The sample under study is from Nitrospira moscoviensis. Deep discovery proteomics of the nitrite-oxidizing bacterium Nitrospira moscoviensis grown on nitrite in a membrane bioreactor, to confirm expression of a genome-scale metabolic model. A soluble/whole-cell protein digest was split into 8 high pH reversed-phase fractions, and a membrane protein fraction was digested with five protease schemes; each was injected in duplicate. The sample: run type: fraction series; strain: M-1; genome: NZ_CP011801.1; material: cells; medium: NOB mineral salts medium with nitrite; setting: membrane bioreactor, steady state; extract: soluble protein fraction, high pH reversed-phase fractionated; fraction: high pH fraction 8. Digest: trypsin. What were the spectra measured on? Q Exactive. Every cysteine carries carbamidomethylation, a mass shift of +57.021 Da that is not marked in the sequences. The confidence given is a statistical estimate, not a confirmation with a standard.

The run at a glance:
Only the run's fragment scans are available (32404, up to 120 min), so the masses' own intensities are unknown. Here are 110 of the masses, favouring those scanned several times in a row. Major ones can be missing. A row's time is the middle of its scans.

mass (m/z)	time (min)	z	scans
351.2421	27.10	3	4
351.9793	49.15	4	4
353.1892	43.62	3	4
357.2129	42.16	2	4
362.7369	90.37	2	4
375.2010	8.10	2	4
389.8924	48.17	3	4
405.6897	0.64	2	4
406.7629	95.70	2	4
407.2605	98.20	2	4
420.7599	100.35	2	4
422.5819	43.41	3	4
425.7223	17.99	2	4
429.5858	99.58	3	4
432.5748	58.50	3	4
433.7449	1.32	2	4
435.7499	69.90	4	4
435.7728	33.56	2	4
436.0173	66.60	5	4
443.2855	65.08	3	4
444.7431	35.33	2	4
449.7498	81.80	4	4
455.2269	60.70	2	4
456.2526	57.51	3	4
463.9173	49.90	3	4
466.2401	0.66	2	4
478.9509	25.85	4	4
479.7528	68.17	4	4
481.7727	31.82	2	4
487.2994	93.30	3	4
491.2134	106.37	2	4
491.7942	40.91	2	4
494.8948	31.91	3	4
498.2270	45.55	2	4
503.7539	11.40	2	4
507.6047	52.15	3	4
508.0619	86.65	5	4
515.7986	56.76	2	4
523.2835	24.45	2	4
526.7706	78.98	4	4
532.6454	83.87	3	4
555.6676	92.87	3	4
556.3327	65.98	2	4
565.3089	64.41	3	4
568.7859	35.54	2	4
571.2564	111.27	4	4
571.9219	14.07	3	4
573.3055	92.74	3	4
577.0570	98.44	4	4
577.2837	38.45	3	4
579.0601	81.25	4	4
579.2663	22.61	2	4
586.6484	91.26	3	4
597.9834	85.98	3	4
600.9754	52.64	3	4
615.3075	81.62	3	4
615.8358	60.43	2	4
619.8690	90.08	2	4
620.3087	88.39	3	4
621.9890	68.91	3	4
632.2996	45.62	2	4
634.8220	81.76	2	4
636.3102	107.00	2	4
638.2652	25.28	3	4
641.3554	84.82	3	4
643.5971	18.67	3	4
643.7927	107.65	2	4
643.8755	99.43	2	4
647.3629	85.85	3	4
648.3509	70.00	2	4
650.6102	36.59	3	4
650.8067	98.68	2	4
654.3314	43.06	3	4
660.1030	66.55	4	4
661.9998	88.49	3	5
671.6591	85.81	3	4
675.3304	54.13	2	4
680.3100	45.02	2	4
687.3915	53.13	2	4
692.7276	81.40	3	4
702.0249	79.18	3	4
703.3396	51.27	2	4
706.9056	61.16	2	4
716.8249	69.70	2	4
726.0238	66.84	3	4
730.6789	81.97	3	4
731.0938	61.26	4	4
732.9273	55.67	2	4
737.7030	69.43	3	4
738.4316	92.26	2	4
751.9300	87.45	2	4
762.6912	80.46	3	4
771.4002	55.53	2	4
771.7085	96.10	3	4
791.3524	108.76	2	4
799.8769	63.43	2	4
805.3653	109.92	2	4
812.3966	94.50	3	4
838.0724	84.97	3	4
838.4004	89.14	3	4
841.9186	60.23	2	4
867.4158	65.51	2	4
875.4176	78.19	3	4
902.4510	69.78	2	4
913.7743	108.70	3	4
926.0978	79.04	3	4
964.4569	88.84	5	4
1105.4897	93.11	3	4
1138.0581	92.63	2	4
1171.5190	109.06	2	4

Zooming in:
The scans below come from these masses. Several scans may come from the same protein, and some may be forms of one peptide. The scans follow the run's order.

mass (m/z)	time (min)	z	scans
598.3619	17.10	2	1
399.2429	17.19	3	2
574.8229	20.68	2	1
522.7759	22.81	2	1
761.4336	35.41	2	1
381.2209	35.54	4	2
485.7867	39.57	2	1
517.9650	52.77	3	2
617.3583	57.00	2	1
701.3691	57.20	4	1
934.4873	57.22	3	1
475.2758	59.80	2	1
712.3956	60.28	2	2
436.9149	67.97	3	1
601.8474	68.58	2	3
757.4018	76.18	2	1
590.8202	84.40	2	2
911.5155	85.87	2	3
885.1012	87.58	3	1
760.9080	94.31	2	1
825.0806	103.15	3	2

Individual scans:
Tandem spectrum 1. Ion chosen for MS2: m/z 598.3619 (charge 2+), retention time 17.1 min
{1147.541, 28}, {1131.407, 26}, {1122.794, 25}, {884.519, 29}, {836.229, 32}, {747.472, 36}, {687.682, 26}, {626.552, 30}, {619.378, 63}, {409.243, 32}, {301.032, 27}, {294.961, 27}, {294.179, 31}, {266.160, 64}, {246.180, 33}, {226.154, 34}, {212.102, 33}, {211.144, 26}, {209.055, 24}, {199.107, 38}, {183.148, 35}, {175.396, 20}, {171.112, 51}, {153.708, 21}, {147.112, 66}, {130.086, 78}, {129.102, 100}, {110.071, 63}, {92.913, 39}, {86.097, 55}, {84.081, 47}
Labelled peaks: 147.112 (y1 +K), 246.180 (y2 +V), 409.243 (y3 +Y), 619.378 (y5 +PI), 747.472 (y6 +K), 199.107 (b2 +TP), 129.102 (y1-H2O), 130.086 (y1-NH3), 294.179 (b3-H2O), 171.112 (a2), 183.148 (internal PL-CO), 211.144 (internal PL), 226.154 (internal KP), 266.160 (internal HK), 84.081 (Imm-K-NH3), 86.097 (Imm-L/I), 110.071 (Imm-H)
Suggested sequence: TPLHKPIYVK
Reliability: confident, 99%
Alternatives: none

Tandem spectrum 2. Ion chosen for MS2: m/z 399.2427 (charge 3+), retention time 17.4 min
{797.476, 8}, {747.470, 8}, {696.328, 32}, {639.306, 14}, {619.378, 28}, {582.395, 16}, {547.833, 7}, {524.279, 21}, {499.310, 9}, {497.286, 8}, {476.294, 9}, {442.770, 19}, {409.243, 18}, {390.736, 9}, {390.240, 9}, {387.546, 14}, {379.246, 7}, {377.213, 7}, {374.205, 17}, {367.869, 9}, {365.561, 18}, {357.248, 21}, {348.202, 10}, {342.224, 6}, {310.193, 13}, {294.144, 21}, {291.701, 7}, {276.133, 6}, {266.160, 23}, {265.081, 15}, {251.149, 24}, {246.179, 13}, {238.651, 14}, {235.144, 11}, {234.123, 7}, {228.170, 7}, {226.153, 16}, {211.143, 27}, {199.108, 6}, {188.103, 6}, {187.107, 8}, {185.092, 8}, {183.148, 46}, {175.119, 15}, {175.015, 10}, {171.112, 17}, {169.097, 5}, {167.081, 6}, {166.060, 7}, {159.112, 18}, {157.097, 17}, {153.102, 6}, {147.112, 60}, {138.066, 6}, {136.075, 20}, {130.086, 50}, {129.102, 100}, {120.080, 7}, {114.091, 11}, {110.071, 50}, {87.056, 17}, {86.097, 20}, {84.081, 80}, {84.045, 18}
The same neutral mass as scan 1, in a different charge state and at about the same time. Shared peaks include that scan's b2, y1, y2, y3, y5 and y6.
Labelled peaks: 147.112 (y1 +K), 246.179 (y2 +V), 409.243 (y3 +Y), 619.378 (y5 +PI), 310.193 (y5(2+)), 747.470 (y6 +K), 442.770 (y7(2+) +H), 499.310 (y8(2+) +L), 547.833 (y9(2+) +P), 365.561 (y9(3+)), 199.108 (b2 +TP), 129.102 (y1-H2O), 130.086 (y1-NH3), 228.170 (y2-H2O), 171.112 (a2), 348.202 (internal PLH), 374.205 (internal PIY), 379.246 (internal LHK), 476.294 (internal PLHK), 84.081 (Imm-K-NH3), 86.097 (Imm-L/I), 110.071 (Imm-H), 136.075 (Imm-Y)
Suggested sequence: TPLHKPIYVK
Reliability: confident, 99%
Alternatives: none

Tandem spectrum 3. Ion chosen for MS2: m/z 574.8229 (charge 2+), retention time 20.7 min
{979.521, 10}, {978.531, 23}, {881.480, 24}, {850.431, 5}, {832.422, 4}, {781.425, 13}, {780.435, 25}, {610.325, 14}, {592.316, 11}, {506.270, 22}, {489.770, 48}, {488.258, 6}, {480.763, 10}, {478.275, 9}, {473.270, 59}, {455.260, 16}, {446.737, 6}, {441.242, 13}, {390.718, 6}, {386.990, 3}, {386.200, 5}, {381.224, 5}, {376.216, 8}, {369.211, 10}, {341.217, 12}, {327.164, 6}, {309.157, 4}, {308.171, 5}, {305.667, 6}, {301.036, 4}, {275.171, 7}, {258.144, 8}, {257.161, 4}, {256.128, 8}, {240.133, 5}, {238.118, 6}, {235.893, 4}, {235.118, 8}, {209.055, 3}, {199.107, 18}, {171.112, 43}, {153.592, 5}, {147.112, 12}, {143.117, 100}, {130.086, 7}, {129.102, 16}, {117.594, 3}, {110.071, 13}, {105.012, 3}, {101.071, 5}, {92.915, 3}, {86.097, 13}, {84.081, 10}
Labelled peaks: 147.112 (y1 +K), 275.171 (y2 +Q), 376.216 (y3 +T), 473.270 (y4 +P), 610.325 (y5 +H), 305.667 (y5(2+)), 780.435 (y7 +GL), 390.718 (y7(2+)), 881.480 (y8 +T), 441.242 (y8(2+)), 978.531 (y9 +P), 489.770 (y9(2+)), 171.112 (b2 +GI), 369.211 (b4 +PT), 129.102 (y1-H2O), 130.086 (y1-NH3), 257.161 (y2-H2O), 258.144 (y2-NH3), 455.260 (y4-H2O), 592.316 (y5-H2O), 480.763 (y9-H2O(2+)), 143.117 (a2), 341.217 (a4), 199.107 (internal PT), 235.118 (internal HP), 238.118 (internal PTG-H2O), 256.128 (internal PTG), 308.171 (internal GLH), 327.164 (internal PTQ), 506.270 (internal PTGLH), 84.081 (Imm-K-NH3), 86.097 (Imm-L/I), 101.071 (Imm-Q), 110.071 (Imm-H)
Suggested sequence: GIPTGLHPTQK
Reliability: confident, 99%
Alternatives: none

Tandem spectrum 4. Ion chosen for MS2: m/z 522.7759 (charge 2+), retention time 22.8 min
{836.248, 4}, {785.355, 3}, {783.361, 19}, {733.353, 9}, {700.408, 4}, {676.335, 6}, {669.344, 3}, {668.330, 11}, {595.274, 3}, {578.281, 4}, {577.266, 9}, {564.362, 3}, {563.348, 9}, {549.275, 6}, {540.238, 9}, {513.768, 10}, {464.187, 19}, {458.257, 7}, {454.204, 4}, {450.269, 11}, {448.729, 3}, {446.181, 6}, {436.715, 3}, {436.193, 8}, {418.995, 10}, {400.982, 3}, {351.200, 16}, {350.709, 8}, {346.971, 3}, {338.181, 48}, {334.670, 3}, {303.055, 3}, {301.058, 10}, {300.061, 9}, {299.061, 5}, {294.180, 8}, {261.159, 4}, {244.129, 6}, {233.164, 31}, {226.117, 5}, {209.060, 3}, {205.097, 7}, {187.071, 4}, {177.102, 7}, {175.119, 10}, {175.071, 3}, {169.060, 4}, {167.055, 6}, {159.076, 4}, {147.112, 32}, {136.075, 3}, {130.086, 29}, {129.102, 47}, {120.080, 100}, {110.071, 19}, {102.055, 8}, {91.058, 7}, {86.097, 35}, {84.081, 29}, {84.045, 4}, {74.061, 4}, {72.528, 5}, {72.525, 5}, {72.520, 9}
Labelled peaks: 147.112 (y1 +K), 294.180 (y2 +F), 351.200 (y3 +G), 450.269 (y4 +V), 563.348 (y5 +L), 700.408 (y6 +H), 350.709 (y6(2+)), 458.257 (y9(2+) +GGT), 187.071 (b2 +EG), 595.274 (b6), 129.102 (y1-H2O), 130.086 (y1-NH3), 169.060 (b2-H2O), 464.187 (b5-H2O), 577.266 (b6-H2O), 676.335 (b7-H2O), 733.353 (b8-H2O), 102.055 (a1), 159.076 (a2), 513.768 (p-H2O(2+)), 177.102 (internal GF-CO), 205.097 (internal GF), 74.061 (Imm-T), 84.045 (Imm-E-H2O), 84.081 (Imm-K-NH3), 86.097 (Imm-L/I), 110.071 (Imm-H), 120.080 (Imm-F)
Suggested sequence: EGGTHLVGFK
Reliability: confident, 99%
Alternatives: none

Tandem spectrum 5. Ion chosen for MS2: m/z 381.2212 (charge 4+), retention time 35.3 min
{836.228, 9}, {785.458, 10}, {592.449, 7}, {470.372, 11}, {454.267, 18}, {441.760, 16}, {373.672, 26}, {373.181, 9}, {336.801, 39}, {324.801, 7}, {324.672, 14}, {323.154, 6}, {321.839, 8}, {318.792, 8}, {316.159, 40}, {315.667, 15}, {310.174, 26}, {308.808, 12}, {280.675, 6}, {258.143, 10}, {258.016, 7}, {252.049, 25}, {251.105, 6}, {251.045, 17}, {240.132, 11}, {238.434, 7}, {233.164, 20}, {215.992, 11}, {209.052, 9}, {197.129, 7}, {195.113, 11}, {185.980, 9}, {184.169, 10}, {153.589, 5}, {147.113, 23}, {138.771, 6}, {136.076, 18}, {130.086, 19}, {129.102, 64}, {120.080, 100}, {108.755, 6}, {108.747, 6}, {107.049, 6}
Labelled peaks: 147.113 (y1 +K), 310.174 (y2 +Y), 258.143 (b2 +KE), 454.267 (b4 +PV), 129.102 (y1-H2O), 130.086 (y1-NH3), 240.132 (b2-H2O), 120.080 (Imm-F), 136.076 (Imm-Y)
Suggested sequence: KEPVKEQIFLYK
Reliability: probable, 90%
Alternatives: none

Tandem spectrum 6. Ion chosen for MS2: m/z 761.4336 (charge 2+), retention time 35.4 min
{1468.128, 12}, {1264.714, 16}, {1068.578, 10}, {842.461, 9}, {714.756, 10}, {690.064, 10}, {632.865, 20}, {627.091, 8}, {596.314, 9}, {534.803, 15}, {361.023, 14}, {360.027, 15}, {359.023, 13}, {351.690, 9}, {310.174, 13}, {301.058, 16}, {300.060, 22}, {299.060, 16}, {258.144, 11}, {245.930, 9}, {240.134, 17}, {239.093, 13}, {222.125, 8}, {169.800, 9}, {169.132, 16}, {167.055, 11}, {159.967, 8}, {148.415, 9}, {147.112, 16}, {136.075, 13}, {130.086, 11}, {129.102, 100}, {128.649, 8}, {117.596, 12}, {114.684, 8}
Same neutral mass as scan 5, in a different charge state and at about the same time. The peaks in common include scan 5's b2, y1 and y2.
Labelled peaks: 147.112 (y1 +K), 310.174 (y2 +Y), 534.803 (y8(2+)), 1264.714 (y10 +PV), 632.865 (y10(2+)), 258.144 (b2 +KE), 129.102 (y1-H2O), 130.086 (y1-NH3), 240.134 (b2-H2O), 136.075 (Imm-Y)
Suggested sequence: KEPVKEQIFLYK
Reliability: probable, 90%
Alternatives: none

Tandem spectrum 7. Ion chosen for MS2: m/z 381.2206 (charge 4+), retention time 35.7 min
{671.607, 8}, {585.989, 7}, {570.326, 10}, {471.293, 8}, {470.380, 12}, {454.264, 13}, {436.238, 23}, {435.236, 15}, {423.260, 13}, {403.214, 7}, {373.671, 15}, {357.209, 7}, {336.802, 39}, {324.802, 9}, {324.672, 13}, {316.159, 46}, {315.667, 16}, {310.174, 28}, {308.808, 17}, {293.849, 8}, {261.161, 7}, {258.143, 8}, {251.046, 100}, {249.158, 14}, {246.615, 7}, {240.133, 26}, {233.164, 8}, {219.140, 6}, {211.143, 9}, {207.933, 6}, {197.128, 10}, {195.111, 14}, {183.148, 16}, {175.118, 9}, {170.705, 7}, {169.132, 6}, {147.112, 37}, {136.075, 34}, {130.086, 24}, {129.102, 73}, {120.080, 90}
The same neutral mass as scan 6, at another charge and at about the same time. Shared peaks include that scan's b2, y1 and y2.
Labelled peaks: 147.112 (y1 +K), 310.174 (y2 +Y), 423.260 (y3 +L), 570.326 (y4 +F), 258.143 (b2 +KE), 454.264 (b4 +PV), 129.102 (y1-H2O), 130.086 (y1-NH3), 240.133 (b2-H2O), 357.209 (internal VKE), 120.080 (Imm-F), 136.075 (Imm-Y)
Suggested sequence: KEPVKEQIFLYK
Reliability: confident, 99%
Alternatives: none

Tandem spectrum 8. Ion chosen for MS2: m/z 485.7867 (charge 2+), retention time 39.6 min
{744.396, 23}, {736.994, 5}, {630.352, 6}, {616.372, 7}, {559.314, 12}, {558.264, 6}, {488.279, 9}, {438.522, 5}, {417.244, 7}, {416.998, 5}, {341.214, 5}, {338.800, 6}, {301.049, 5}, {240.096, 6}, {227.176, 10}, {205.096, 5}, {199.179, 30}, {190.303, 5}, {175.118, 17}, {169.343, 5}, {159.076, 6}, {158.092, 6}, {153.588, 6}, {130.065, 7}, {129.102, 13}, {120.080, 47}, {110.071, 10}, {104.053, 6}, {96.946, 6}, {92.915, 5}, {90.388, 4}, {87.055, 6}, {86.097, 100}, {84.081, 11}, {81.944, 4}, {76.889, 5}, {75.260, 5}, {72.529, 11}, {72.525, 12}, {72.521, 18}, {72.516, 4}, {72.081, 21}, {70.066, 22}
Labelled peaks: 175.118 (y1 +R), 417.244 (y3 +LE), 488.279 (y4 +A), 559.314 (y5 +A), 630.352 (y6 +A), 744.396 (y7 +N), 227.176 (b2 +LL), 341.214 (b3 +N), 158.092 (y1-NH3), 199.179 (a2), 86.097 (Imm-L/I), 87.055 (Imm-N)
Suggested sequence: LLNAAALER
Reliability: confident, 99%
Alternatives: none

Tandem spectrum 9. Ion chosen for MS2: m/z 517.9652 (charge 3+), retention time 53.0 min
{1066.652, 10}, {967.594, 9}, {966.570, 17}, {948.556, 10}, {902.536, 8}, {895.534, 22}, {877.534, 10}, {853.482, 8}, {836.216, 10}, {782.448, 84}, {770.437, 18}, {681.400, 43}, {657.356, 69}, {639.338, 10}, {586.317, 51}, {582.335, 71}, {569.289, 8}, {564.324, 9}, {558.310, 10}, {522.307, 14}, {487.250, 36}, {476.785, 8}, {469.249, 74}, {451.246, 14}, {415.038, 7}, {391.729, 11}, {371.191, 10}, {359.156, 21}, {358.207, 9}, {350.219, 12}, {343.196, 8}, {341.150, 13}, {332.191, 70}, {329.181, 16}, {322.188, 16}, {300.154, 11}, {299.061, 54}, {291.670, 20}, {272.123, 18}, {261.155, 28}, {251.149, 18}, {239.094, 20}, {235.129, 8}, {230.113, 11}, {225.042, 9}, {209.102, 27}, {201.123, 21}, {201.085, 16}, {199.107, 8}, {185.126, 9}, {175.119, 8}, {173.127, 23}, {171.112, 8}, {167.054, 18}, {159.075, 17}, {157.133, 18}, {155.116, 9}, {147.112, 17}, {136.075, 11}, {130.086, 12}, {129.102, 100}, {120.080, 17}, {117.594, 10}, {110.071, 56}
Labelled peaks: 147.112 (y1 +K), 261.155 (y3 +GG), 332.191 (y4 +A), 469.249 (y5 +H), 235.129 (y5(2+)), 582.335 (y6 +L), 291.670 (y6(2+)), 681.400 (y7 +V), 782.448 (y8 +T), 391.729 (y8(2+)), 895.534 (y9 +L), 966.570 (y10 +A), 358.207 (b4), 487.250 (b5 +E), 586.317 (b6 +V), 657.356 (b7 +A), 329.181 (b7(2+)), 770.437 (b8 +L), 129.102 (y1-H2O), 130.086 (y1-NH3), 948.556 (y10-H2O), 199.107 (b2-NH3), 569.289 (b6-NH3), 639.338 (b7-H2O), 853.482 (b9-H2O), 157.133 (internal AL-CO), 159.075 (internal SA), 171.112 (internal VA), 173.127 (internal TV-CO), 185.126 (internal AL), 201.085 (internal AE), 201.123 (internal TV), 209.102 (internal HA), 230.113 (internal SAA), 251.149 (internal LH), 272.123 (internal AAE), 300.154 (internal AEV), 322.188 (internal LHA), 350.219 (internal VLH), 359.156 (internal SAAE), 371.191 (internal AAEV), 110.071 (Imm-H)
Suggested sequence: KSAAEVALTVLHAGGK
Reliability: confident, 99%
Alternatives: none

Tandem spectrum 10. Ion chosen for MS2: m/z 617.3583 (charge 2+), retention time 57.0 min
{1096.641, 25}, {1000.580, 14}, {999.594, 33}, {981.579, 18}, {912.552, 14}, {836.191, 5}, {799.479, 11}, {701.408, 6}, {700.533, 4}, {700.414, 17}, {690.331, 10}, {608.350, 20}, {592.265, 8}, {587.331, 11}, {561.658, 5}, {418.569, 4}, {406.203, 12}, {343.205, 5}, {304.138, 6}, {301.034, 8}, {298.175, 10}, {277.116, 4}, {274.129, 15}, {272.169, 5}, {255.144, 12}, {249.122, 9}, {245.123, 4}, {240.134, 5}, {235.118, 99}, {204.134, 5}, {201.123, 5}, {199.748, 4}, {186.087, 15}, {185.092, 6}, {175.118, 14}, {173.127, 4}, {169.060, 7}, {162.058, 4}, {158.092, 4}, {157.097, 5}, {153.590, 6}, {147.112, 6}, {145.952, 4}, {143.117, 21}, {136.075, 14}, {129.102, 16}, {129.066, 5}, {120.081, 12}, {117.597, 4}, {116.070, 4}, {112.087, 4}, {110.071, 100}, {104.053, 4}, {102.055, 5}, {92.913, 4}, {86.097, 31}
Labelled peaks: 175.118 (y1 +R), 272.169 (y2 +P), 343.205 (y3 +A), 587.331 (y5 +ML), 700.414 (y6 +L), 799.479 (y7 +V), 912.552 (y8 +L), 999.594 (y9 +S), 1096.641 (y10 +P), 235.118 (b2 +HP), 158.092 (y1-NH3), 255.144 (y2-NH3), 981.579 (y9-H2O), 304.138 (b3-H2O), 608.350 (p-H2O(2+)), 157.097 (internal PS-CO), 173.127 (internal SL-CO), 185.092 (internal PS), 201.123 (internal SL), 298.175 (internal PSL), 86.097 (Imm-L/I), 104.053 (Imm-M), 110.071 (Imm-H), 112.087 (Imm-R-NH3)
Suggested sequence: HPSLVLMLAPR
Reliability: confident, 99%
Alternatives: none

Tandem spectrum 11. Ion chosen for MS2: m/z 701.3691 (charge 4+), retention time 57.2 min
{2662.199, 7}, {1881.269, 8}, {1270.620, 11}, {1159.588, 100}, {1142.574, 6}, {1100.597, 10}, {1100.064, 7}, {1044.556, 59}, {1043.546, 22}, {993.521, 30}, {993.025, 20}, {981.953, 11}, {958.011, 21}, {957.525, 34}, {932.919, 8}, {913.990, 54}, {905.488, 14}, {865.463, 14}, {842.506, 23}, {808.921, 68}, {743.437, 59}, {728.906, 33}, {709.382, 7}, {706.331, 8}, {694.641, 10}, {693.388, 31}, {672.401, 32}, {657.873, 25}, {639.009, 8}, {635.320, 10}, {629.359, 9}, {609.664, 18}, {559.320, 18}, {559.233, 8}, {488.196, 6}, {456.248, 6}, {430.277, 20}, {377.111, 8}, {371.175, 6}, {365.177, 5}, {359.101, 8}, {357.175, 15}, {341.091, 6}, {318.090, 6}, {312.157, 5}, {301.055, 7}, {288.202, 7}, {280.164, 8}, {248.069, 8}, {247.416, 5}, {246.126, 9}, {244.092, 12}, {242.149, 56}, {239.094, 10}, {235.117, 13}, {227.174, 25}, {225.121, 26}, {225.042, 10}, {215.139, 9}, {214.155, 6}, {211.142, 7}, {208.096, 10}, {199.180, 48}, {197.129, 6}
Labelled peaks: 905.488 (y9), 629.359 (y12(2+) +PVR), 657.873 (y13(2+) +G), 693.388 (y14(2+) +A), 728.906 (y15(2+) +A), 808.921 (y16(2+) +C), 865.463 (y17(2+) +L), 913.990 (y18(2+) +P), 609.664 (y18(3+)), 993.025 (y20(2+) +AS), 1043.546 (y21(2+) +T), 227.174 (b2 +LI), 1044.556 (y10-NH3), 199.180 (a2), 197.129 (internal PV), 211.142 (internal PL), 215.139 (internal LT), 235.117 (internal PH), 248.069 (internal SC), 357.175 (internal TASP), 359.101 (internal ESC-H2O), 371.175 (internal PLC), 377.111 (internal ESC), 993.521 (y20(2+) iso1)
Suggested sequence: LIESCLTASPLCAAGPVRPVPHSAAAR picked at isotope +1
Reliability: confident, 99%
Alternatives: none

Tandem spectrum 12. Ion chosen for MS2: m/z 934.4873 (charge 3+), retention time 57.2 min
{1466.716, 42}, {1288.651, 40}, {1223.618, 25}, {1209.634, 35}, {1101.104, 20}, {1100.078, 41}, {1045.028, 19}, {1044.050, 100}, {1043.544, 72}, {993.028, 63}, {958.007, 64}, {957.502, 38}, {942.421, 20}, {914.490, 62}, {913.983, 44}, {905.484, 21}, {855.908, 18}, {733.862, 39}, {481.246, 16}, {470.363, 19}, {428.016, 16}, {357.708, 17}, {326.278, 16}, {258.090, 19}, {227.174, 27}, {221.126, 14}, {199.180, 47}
Labelled peaks: 905.484 (y9), 913.983 (y18(2+)), 957.502 (y19(2+) +S), 993.028 (y20(2+) +A), 1043.544 (y21(2+) +T), 1100.078 (y22(2+) +L), 1223.618 (y24(2+) +SC), 227.174 (b2 +LI), 199.180 (a2), 914.490 (y18(2+) iso1), 958.007 (y19(2+) iso1), 1044.050 (y21(2+) iso1)
Suggested sequence: LIESCLTASPLCAAGPVRPVPHSAAAR
Reliability: probable, 90%
Alternatives: none

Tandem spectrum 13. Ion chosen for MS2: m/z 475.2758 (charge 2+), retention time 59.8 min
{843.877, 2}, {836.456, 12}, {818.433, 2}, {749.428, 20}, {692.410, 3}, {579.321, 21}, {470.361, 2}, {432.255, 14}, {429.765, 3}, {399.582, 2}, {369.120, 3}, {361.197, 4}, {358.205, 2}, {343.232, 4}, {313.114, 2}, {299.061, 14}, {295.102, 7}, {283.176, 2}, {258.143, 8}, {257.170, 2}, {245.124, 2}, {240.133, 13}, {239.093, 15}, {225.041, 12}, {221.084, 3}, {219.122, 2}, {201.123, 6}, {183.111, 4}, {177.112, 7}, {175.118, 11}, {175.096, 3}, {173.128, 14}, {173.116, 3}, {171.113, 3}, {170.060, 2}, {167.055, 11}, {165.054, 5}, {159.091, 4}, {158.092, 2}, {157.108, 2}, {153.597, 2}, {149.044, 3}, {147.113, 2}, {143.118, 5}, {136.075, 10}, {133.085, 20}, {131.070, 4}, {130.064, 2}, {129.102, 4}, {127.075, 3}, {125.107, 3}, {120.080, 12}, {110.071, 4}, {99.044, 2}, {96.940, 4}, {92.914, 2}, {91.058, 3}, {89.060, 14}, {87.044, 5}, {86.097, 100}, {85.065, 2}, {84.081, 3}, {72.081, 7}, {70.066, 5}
Labelled peaks: 175.118 (y1 +R), 432.255 (y4 +GLS), 579.321 (y5 +F), 692.410 (y6 +L), 749.428 (y7 +G), 836.456 (y8 +S), 201.123 (b2 +LS), 258.143 (b3 +G), 157.108 (y1-H2O), 158.092 (y1-NH3), 245.124 (y2-NH3), 358.205 (y3-NH3), 183.111 (b2-H2O), 240.133 (b3-H2O), 173.128 (a2), 143.118 (internal GL-CO), 171.113 (internal GL), 86.097 (Imm-L/I), 120.080 (Imm-F)
Suggested sequence: LSGLFGLSR
Reliability: confident, 99%
Alternatives: none

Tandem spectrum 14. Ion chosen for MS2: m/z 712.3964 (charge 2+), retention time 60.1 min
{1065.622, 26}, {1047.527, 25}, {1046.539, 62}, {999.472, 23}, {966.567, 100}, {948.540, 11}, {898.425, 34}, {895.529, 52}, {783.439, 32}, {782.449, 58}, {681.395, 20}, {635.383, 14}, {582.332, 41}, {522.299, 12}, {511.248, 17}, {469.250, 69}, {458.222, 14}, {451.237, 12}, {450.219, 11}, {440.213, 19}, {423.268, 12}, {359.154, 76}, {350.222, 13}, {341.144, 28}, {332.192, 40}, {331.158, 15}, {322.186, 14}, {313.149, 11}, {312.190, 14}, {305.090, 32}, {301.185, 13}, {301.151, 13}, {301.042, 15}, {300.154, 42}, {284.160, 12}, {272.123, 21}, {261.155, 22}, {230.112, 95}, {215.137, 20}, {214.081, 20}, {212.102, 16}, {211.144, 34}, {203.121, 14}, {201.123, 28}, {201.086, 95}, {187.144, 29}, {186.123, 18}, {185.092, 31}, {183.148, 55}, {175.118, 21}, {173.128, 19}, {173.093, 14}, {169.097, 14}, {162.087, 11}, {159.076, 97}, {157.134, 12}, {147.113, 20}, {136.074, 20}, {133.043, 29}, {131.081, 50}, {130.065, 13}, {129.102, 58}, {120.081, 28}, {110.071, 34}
Relative to scan 9, the neutral mass is about 128.10 Da lighter. Shared peaks include scan 9's y3, y4, y5, y6, y7, y8, y9 and y10. Moved by the same mass: that scan's b4 to 230.112 (b3 here), b5 to 359.154 (b4 here), b6 to 458.222 (b5 here).
Labelled peaks: 147.113 (y1 +K), 261.155 (y3 +GG), 332.192 (y4 +A), 469.250 (y5 +H), 582.332 (y6 +L), 681.395 (y7 +V), 782.449 (y8 +T), 895.529 (y9 +L), 966.567 (y10 +A), 159.076 (b2 +SA), 230.112 (b3 +A), 359.154 (b4 +E), 458.222 (b5 +V), 129.102 (y1-H2O), 186.123 (y2-H2O), 212.102 (b3-H2O), 341.144 (b4-H2O), 440.213 (b5-H2O), 511.248 (b6-H2O), 131.081 (a2), 331.158 (a4), 173.093 (internal AE-CO), 173.128 (internal TV-CO), 187.144 (internal LT-CO), 201.086 (internal AE), 201.123 (internal TV), 215.137 (internal LT), 272.123 (internal AAE), 300.154 (internal AEV), 322.186 (internal LHA), 110.071 (Imm-H)
Suggested sequence: SAAEVALTVLHAGGK
Reliability: confident, 99%
Alternatives: none

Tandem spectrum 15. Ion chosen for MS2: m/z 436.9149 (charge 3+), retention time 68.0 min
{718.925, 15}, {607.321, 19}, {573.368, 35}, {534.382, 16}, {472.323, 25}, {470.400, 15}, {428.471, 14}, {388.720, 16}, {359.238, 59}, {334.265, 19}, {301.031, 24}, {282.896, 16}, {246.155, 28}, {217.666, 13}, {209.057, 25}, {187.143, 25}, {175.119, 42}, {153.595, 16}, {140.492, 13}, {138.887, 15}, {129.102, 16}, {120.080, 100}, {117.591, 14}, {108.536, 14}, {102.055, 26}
Labelled peaks: 175.119 (y1 +R), 246.155 (y2 +A), 359.238 (y3 +L), 472.323 (y4 +L), 573.368 (y5 +T), 607.321 (b5), 102.055 (Imm-E), 120.080 (Imm-F)
Suggested sequence: KMISFETLLAR
Reliability: confident, 99%
Alternatives: none

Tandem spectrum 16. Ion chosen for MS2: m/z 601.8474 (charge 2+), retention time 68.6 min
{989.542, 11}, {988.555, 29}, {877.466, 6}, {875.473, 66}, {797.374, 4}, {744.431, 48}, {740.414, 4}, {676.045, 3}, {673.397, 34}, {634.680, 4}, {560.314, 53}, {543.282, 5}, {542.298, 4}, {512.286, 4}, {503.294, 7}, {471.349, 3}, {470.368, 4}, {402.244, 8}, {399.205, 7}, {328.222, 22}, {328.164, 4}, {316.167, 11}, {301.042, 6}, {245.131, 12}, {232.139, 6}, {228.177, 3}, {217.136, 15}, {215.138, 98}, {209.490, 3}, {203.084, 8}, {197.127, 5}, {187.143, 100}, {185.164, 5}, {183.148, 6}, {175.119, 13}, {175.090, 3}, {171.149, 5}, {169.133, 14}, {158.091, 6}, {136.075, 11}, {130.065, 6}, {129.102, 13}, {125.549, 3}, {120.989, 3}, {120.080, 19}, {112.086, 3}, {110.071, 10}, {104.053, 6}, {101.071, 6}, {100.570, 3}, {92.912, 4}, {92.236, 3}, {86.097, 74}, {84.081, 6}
Labelled peaks: 175.119 (y1 +R), 232.139 (y2 +G), 402.244 (y4 +GI), 503.294 (y5 +T), 560.314 (y6 +G), 673.397 (y7 +L), 744.431 (y8 +A), 875.473 (y9 +M), 988.555 (y10 +I), 215.138 (b2 +TL), 328.222 (b3 +I), 158.091 (y1-NH3), 542.298 (y6-H2O), 543.282 (y6-NH3), 197.127 (b2-H2O), 512.286 (b5-H2O), 187.143 (a2), 175.090 (internal MA-CO), 203.084 (internal MA), 217.136 (internal IM-CO), 245.131 (internal IM), 316.167 (internal IMA), 86.097 (Imm-L/I), 104.053 (Imm-M), 112.086 (Imm-R-NH3)
Suggested sequence: TLIMALGTGIGR
Reliability: confident, 99%
Alternatives: none

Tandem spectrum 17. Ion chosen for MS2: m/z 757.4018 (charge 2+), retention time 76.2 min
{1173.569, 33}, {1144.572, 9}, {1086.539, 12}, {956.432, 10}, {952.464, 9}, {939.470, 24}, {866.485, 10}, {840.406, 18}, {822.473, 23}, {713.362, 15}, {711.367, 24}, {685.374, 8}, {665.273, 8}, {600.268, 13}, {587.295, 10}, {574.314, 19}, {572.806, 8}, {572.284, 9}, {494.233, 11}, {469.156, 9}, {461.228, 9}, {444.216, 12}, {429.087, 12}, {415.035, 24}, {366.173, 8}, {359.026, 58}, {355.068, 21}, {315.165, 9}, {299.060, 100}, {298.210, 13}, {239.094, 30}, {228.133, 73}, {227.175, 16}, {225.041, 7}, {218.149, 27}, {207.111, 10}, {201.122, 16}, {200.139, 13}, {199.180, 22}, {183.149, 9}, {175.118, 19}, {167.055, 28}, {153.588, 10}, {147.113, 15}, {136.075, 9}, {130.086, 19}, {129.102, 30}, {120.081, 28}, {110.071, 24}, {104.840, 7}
Labelled peaks: 147.113 (y1 +K), 218.149 (y2 +A), 461.228 (y4 +NE), 574.314 (y5 +L), 711.367 (y6 +H), 840.406 (y7 +E), 939.470 (y8 +V), 1086.539 (y9 +F), 1173.569 (y10 +S), 587.295 (y10(2+)), 228.133 (b3 +GGI), 129.102 (y1-H2O), 130.086 (y1-NH3), 201.122 (y2-NH3), 444.216 (y4-NH3), 200.139 (a3), 366.173 (internal VEH), 494.233 (internal EHLN), 110.071 (Imm-H), 120.081 (Imm-F)
Suggested sequence: GGIISFVEHLNEAK
Reliability: confident, 99%
Alternatives: none

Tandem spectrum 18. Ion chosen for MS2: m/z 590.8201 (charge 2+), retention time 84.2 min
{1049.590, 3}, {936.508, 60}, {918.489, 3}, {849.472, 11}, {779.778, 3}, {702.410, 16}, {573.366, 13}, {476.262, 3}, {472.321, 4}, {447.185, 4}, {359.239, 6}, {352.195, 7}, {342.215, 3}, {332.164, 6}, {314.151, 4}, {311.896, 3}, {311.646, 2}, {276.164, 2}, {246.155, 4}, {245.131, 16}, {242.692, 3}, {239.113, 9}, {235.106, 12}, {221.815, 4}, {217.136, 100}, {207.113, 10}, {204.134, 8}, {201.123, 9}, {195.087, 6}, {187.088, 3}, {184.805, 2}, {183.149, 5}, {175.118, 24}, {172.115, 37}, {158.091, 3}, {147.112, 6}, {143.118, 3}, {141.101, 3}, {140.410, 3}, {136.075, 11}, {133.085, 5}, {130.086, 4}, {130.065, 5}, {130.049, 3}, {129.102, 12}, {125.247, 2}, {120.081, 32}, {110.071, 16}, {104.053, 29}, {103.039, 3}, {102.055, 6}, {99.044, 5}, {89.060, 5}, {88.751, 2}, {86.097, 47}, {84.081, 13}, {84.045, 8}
Compared with scan 15, this peptide measures about 128.10 Da lighter. Shared peaks include scan 15's y1, y2, y3, y4 and y5.
Labelled peaks: 175.118 (y1 +R), 246.155 (y2 +A), 359.239 (y3 +L), 472.321 (y4 +L), 573.366 (y5 +T), 702.410 (y6 +E), 849.472 (y7 +F), 936.508 (y8 +S), 1049.590 (y9 +I), 245.131 (b2 +MI), 332.164 (b3 +S), 158.091 (y1-NH3), 342.215 (y3-NH3), 918.489 (y8-H2O), 314.151 (b3-H2O), 217.136 (a2), 201.123 (internal IS), 207.113 (internal SF-CO), 235.106 (internal SF), 84.045 (Imm-E-H2O), 86.097 (Imm-L/I), 102.055 (Imm-E), 104.053 (Imm-M), 120.081 (Imm-F)
Suggested sequence: MISFETLLAR
Reliability: confident, 99%
Alternatives: none

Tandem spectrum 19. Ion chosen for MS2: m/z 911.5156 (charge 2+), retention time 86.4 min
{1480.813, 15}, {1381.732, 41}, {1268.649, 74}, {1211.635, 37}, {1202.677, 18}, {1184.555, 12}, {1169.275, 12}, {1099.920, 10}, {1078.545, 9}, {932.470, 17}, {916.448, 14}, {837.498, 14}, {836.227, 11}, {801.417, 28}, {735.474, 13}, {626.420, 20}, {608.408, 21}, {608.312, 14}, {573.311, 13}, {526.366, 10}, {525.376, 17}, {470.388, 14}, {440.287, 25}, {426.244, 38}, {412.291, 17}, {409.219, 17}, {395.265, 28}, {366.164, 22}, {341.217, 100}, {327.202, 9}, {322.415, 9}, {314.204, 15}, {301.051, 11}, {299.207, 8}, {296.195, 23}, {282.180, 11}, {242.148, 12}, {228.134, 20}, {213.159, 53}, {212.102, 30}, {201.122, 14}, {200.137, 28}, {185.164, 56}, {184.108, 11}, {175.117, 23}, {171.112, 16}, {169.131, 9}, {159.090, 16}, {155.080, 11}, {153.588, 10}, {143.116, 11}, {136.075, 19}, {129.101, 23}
Labelled peaks: no ion series assigned
Suggested sequence: not identified

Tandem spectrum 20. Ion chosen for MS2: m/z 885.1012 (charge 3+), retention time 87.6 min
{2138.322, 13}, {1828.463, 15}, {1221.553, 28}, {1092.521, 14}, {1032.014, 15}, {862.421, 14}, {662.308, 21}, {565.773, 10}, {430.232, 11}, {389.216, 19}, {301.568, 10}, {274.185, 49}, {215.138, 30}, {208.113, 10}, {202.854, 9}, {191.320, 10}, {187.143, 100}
Labelled peaks: 274.185 (y2 +VR), 389.216 (y3 +D), 662.308 (y6 +TGD), 862.421 (y8 +SL), 1092.521 (y10 +TE), 1221.553 (y11 +E), 215.138 (b2 +TI), 430.232 (b4 +NT), 187.143 (a2)
Suggested sequence: TINTYANANDLLKETESLTGDDVR
Reliability: probable, 90%
Alternatives: none

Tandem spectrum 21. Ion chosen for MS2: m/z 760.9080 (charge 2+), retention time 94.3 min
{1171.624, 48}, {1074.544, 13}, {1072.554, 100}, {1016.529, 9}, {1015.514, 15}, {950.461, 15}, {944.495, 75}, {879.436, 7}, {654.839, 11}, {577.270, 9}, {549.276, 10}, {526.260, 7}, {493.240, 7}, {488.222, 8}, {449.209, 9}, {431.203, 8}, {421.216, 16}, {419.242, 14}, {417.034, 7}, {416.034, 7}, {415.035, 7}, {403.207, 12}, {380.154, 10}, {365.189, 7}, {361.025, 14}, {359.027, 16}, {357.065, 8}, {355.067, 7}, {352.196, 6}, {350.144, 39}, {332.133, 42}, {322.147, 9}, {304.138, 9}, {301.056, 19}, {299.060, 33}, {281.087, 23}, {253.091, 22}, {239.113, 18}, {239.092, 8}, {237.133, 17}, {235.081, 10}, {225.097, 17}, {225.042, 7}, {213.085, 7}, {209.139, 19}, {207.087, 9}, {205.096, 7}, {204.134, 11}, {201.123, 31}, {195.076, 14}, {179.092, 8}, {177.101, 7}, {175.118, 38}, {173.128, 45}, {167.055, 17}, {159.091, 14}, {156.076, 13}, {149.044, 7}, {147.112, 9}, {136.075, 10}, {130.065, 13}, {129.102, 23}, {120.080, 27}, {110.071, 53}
Labelled peaks: 147.112 (y1 +K), 493.240 (y4 +MQS), 879.436 (y7 +LCL), 950.461 (y8 +A), 201.123 (b2 +SI), 129.102 (y1-H2O), 173.128 (a2)
Suggested sequence: SIVGTLALCLMQSK
Reliability: probable, 90%
Alternatives: none

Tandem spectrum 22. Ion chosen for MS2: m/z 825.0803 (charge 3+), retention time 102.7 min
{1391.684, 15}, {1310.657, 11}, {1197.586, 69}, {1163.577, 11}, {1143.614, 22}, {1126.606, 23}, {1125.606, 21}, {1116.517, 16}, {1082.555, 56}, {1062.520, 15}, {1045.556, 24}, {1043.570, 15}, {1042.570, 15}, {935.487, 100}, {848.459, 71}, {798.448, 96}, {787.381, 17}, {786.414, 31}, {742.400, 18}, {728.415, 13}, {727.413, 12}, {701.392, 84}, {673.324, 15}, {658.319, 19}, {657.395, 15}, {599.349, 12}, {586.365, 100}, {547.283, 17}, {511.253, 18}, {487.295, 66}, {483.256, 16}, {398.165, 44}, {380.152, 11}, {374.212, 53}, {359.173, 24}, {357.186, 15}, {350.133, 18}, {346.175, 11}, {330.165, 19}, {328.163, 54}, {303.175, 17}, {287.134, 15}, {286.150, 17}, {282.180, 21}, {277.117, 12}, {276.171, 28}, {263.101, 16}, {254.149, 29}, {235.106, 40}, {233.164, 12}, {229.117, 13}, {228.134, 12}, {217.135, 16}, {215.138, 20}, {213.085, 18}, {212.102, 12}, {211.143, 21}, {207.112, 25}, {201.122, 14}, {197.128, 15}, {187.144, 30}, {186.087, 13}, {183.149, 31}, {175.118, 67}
Labelled peaks: 175.118 (y1 +R), 303.175 (y2 +Q), 374.212 (y3 +A), 487.295 (y4 +L), 586.365 (y5 +V), 701.392 (y6 +D), 848.459 (y7 +F), 935.487 (y8 +S), 1082.555 (y9 +F), 1197.586 (y10 +D), 1310.657 (y11 +L), 276.171 (b2 +FK), 673.324 (b6), 786.414 (b7 +I), 1062.520 (b9 +FE), 1163.577 (b10 +T), 1391.684 (b12 +LD), 286.150 (y2-NH3), 357.186 (y3-NH3), 328.163 (b6-H2O(2+)), 186.087 (internal GQ), 187.144 (internal TL-CO), 197.128 (internal TL-H2O), 201.122 (internal LD-CO), 207.112 (internal FS-CO), 213.085 (internal PD), 215.138 (internal TL), 229.117 (internal LD), 235.106 (internal FS), 263.101 (internal DF), 277.117 (internal FE), 330.165 (internal TLD), 350.133 (internal DFS), 398.165 (internal PDGQ), 511.253 (internal PDGQI), 658.319 (internal PDGQIF)
Suggested sequence: FKPDGQIFETLDFSFDVLAQR
Reliability: confident, 99%
Alternatives: none

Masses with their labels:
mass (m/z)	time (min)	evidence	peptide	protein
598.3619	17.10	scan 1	TPLHKPIYVK	gyrB
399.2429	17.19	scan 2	TPLHKPIYVK	gyrB
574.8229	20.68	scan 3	GIPTGLHPTQK	gyrB
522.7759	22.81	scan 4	EGGTHLVGFK	gyrB
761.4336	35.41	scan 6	KEPVKEQIFLYK	gyrB
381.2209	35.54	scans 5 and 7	KEPVKEQIFLYK	gyrB
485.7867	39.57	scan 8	LLNAAALER	PIN domain-containing protein (A0A0K2GFE7)
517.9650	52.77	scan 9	KSAAEVALTVLHAGGK	gyrB
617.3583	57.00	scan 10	HPSLVLMLAPR	waaA
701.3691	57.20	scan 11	LIESCLTASPLCAAGPVRPVPHSAAAR picked at isotope +1	waaA
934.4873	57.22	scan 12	LIESCLTASPLCAAGPVRPVPHSAAAR	waaA
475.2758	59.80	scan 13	LSGLFGLSR	waaA
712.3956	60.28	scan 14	SAAEVALTVLHAGGK	gyrB
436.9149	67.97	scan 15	KMISFETLLAR	gyrB
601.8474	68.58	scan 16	TLIMALGTGIGR	gyrB
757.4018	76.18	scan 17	GGIISFVEHLNEAK	gyrB
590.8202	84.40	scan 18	MISFETLLAR	gyrB
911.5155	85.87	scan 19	no label	-
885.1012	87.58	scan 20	TINTYANANDLLKETESLTGDDVR	gyrB
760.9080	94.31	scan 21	SIVGTLALCLMQSK	waaA
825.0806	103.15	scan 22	FKPDGQIFETLDFSFDVLAQR	gyrB

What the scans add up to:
- Scans 1, 2, 3, 4, 5, 6, 7, 9, 14, 15, 16, 17, 18, 20 and 22: 12 peptides of DNA gyrase subunit B (gyrB, A0A0K2G792). These scans cover residues 86-112, 178-198, 218-253, 286-295, 301-324, 477-488 and 604-614 of its 822 residues.
- Scans 10, 11, 12, 13 and 21: 4 peptides of 3-deoxy-D-manno-octulosonic acid transferase (waaA, A0A0K2GG61). These scans cover residues 41-49, 197-210, 284-294 and 440-466 of its 467 residues.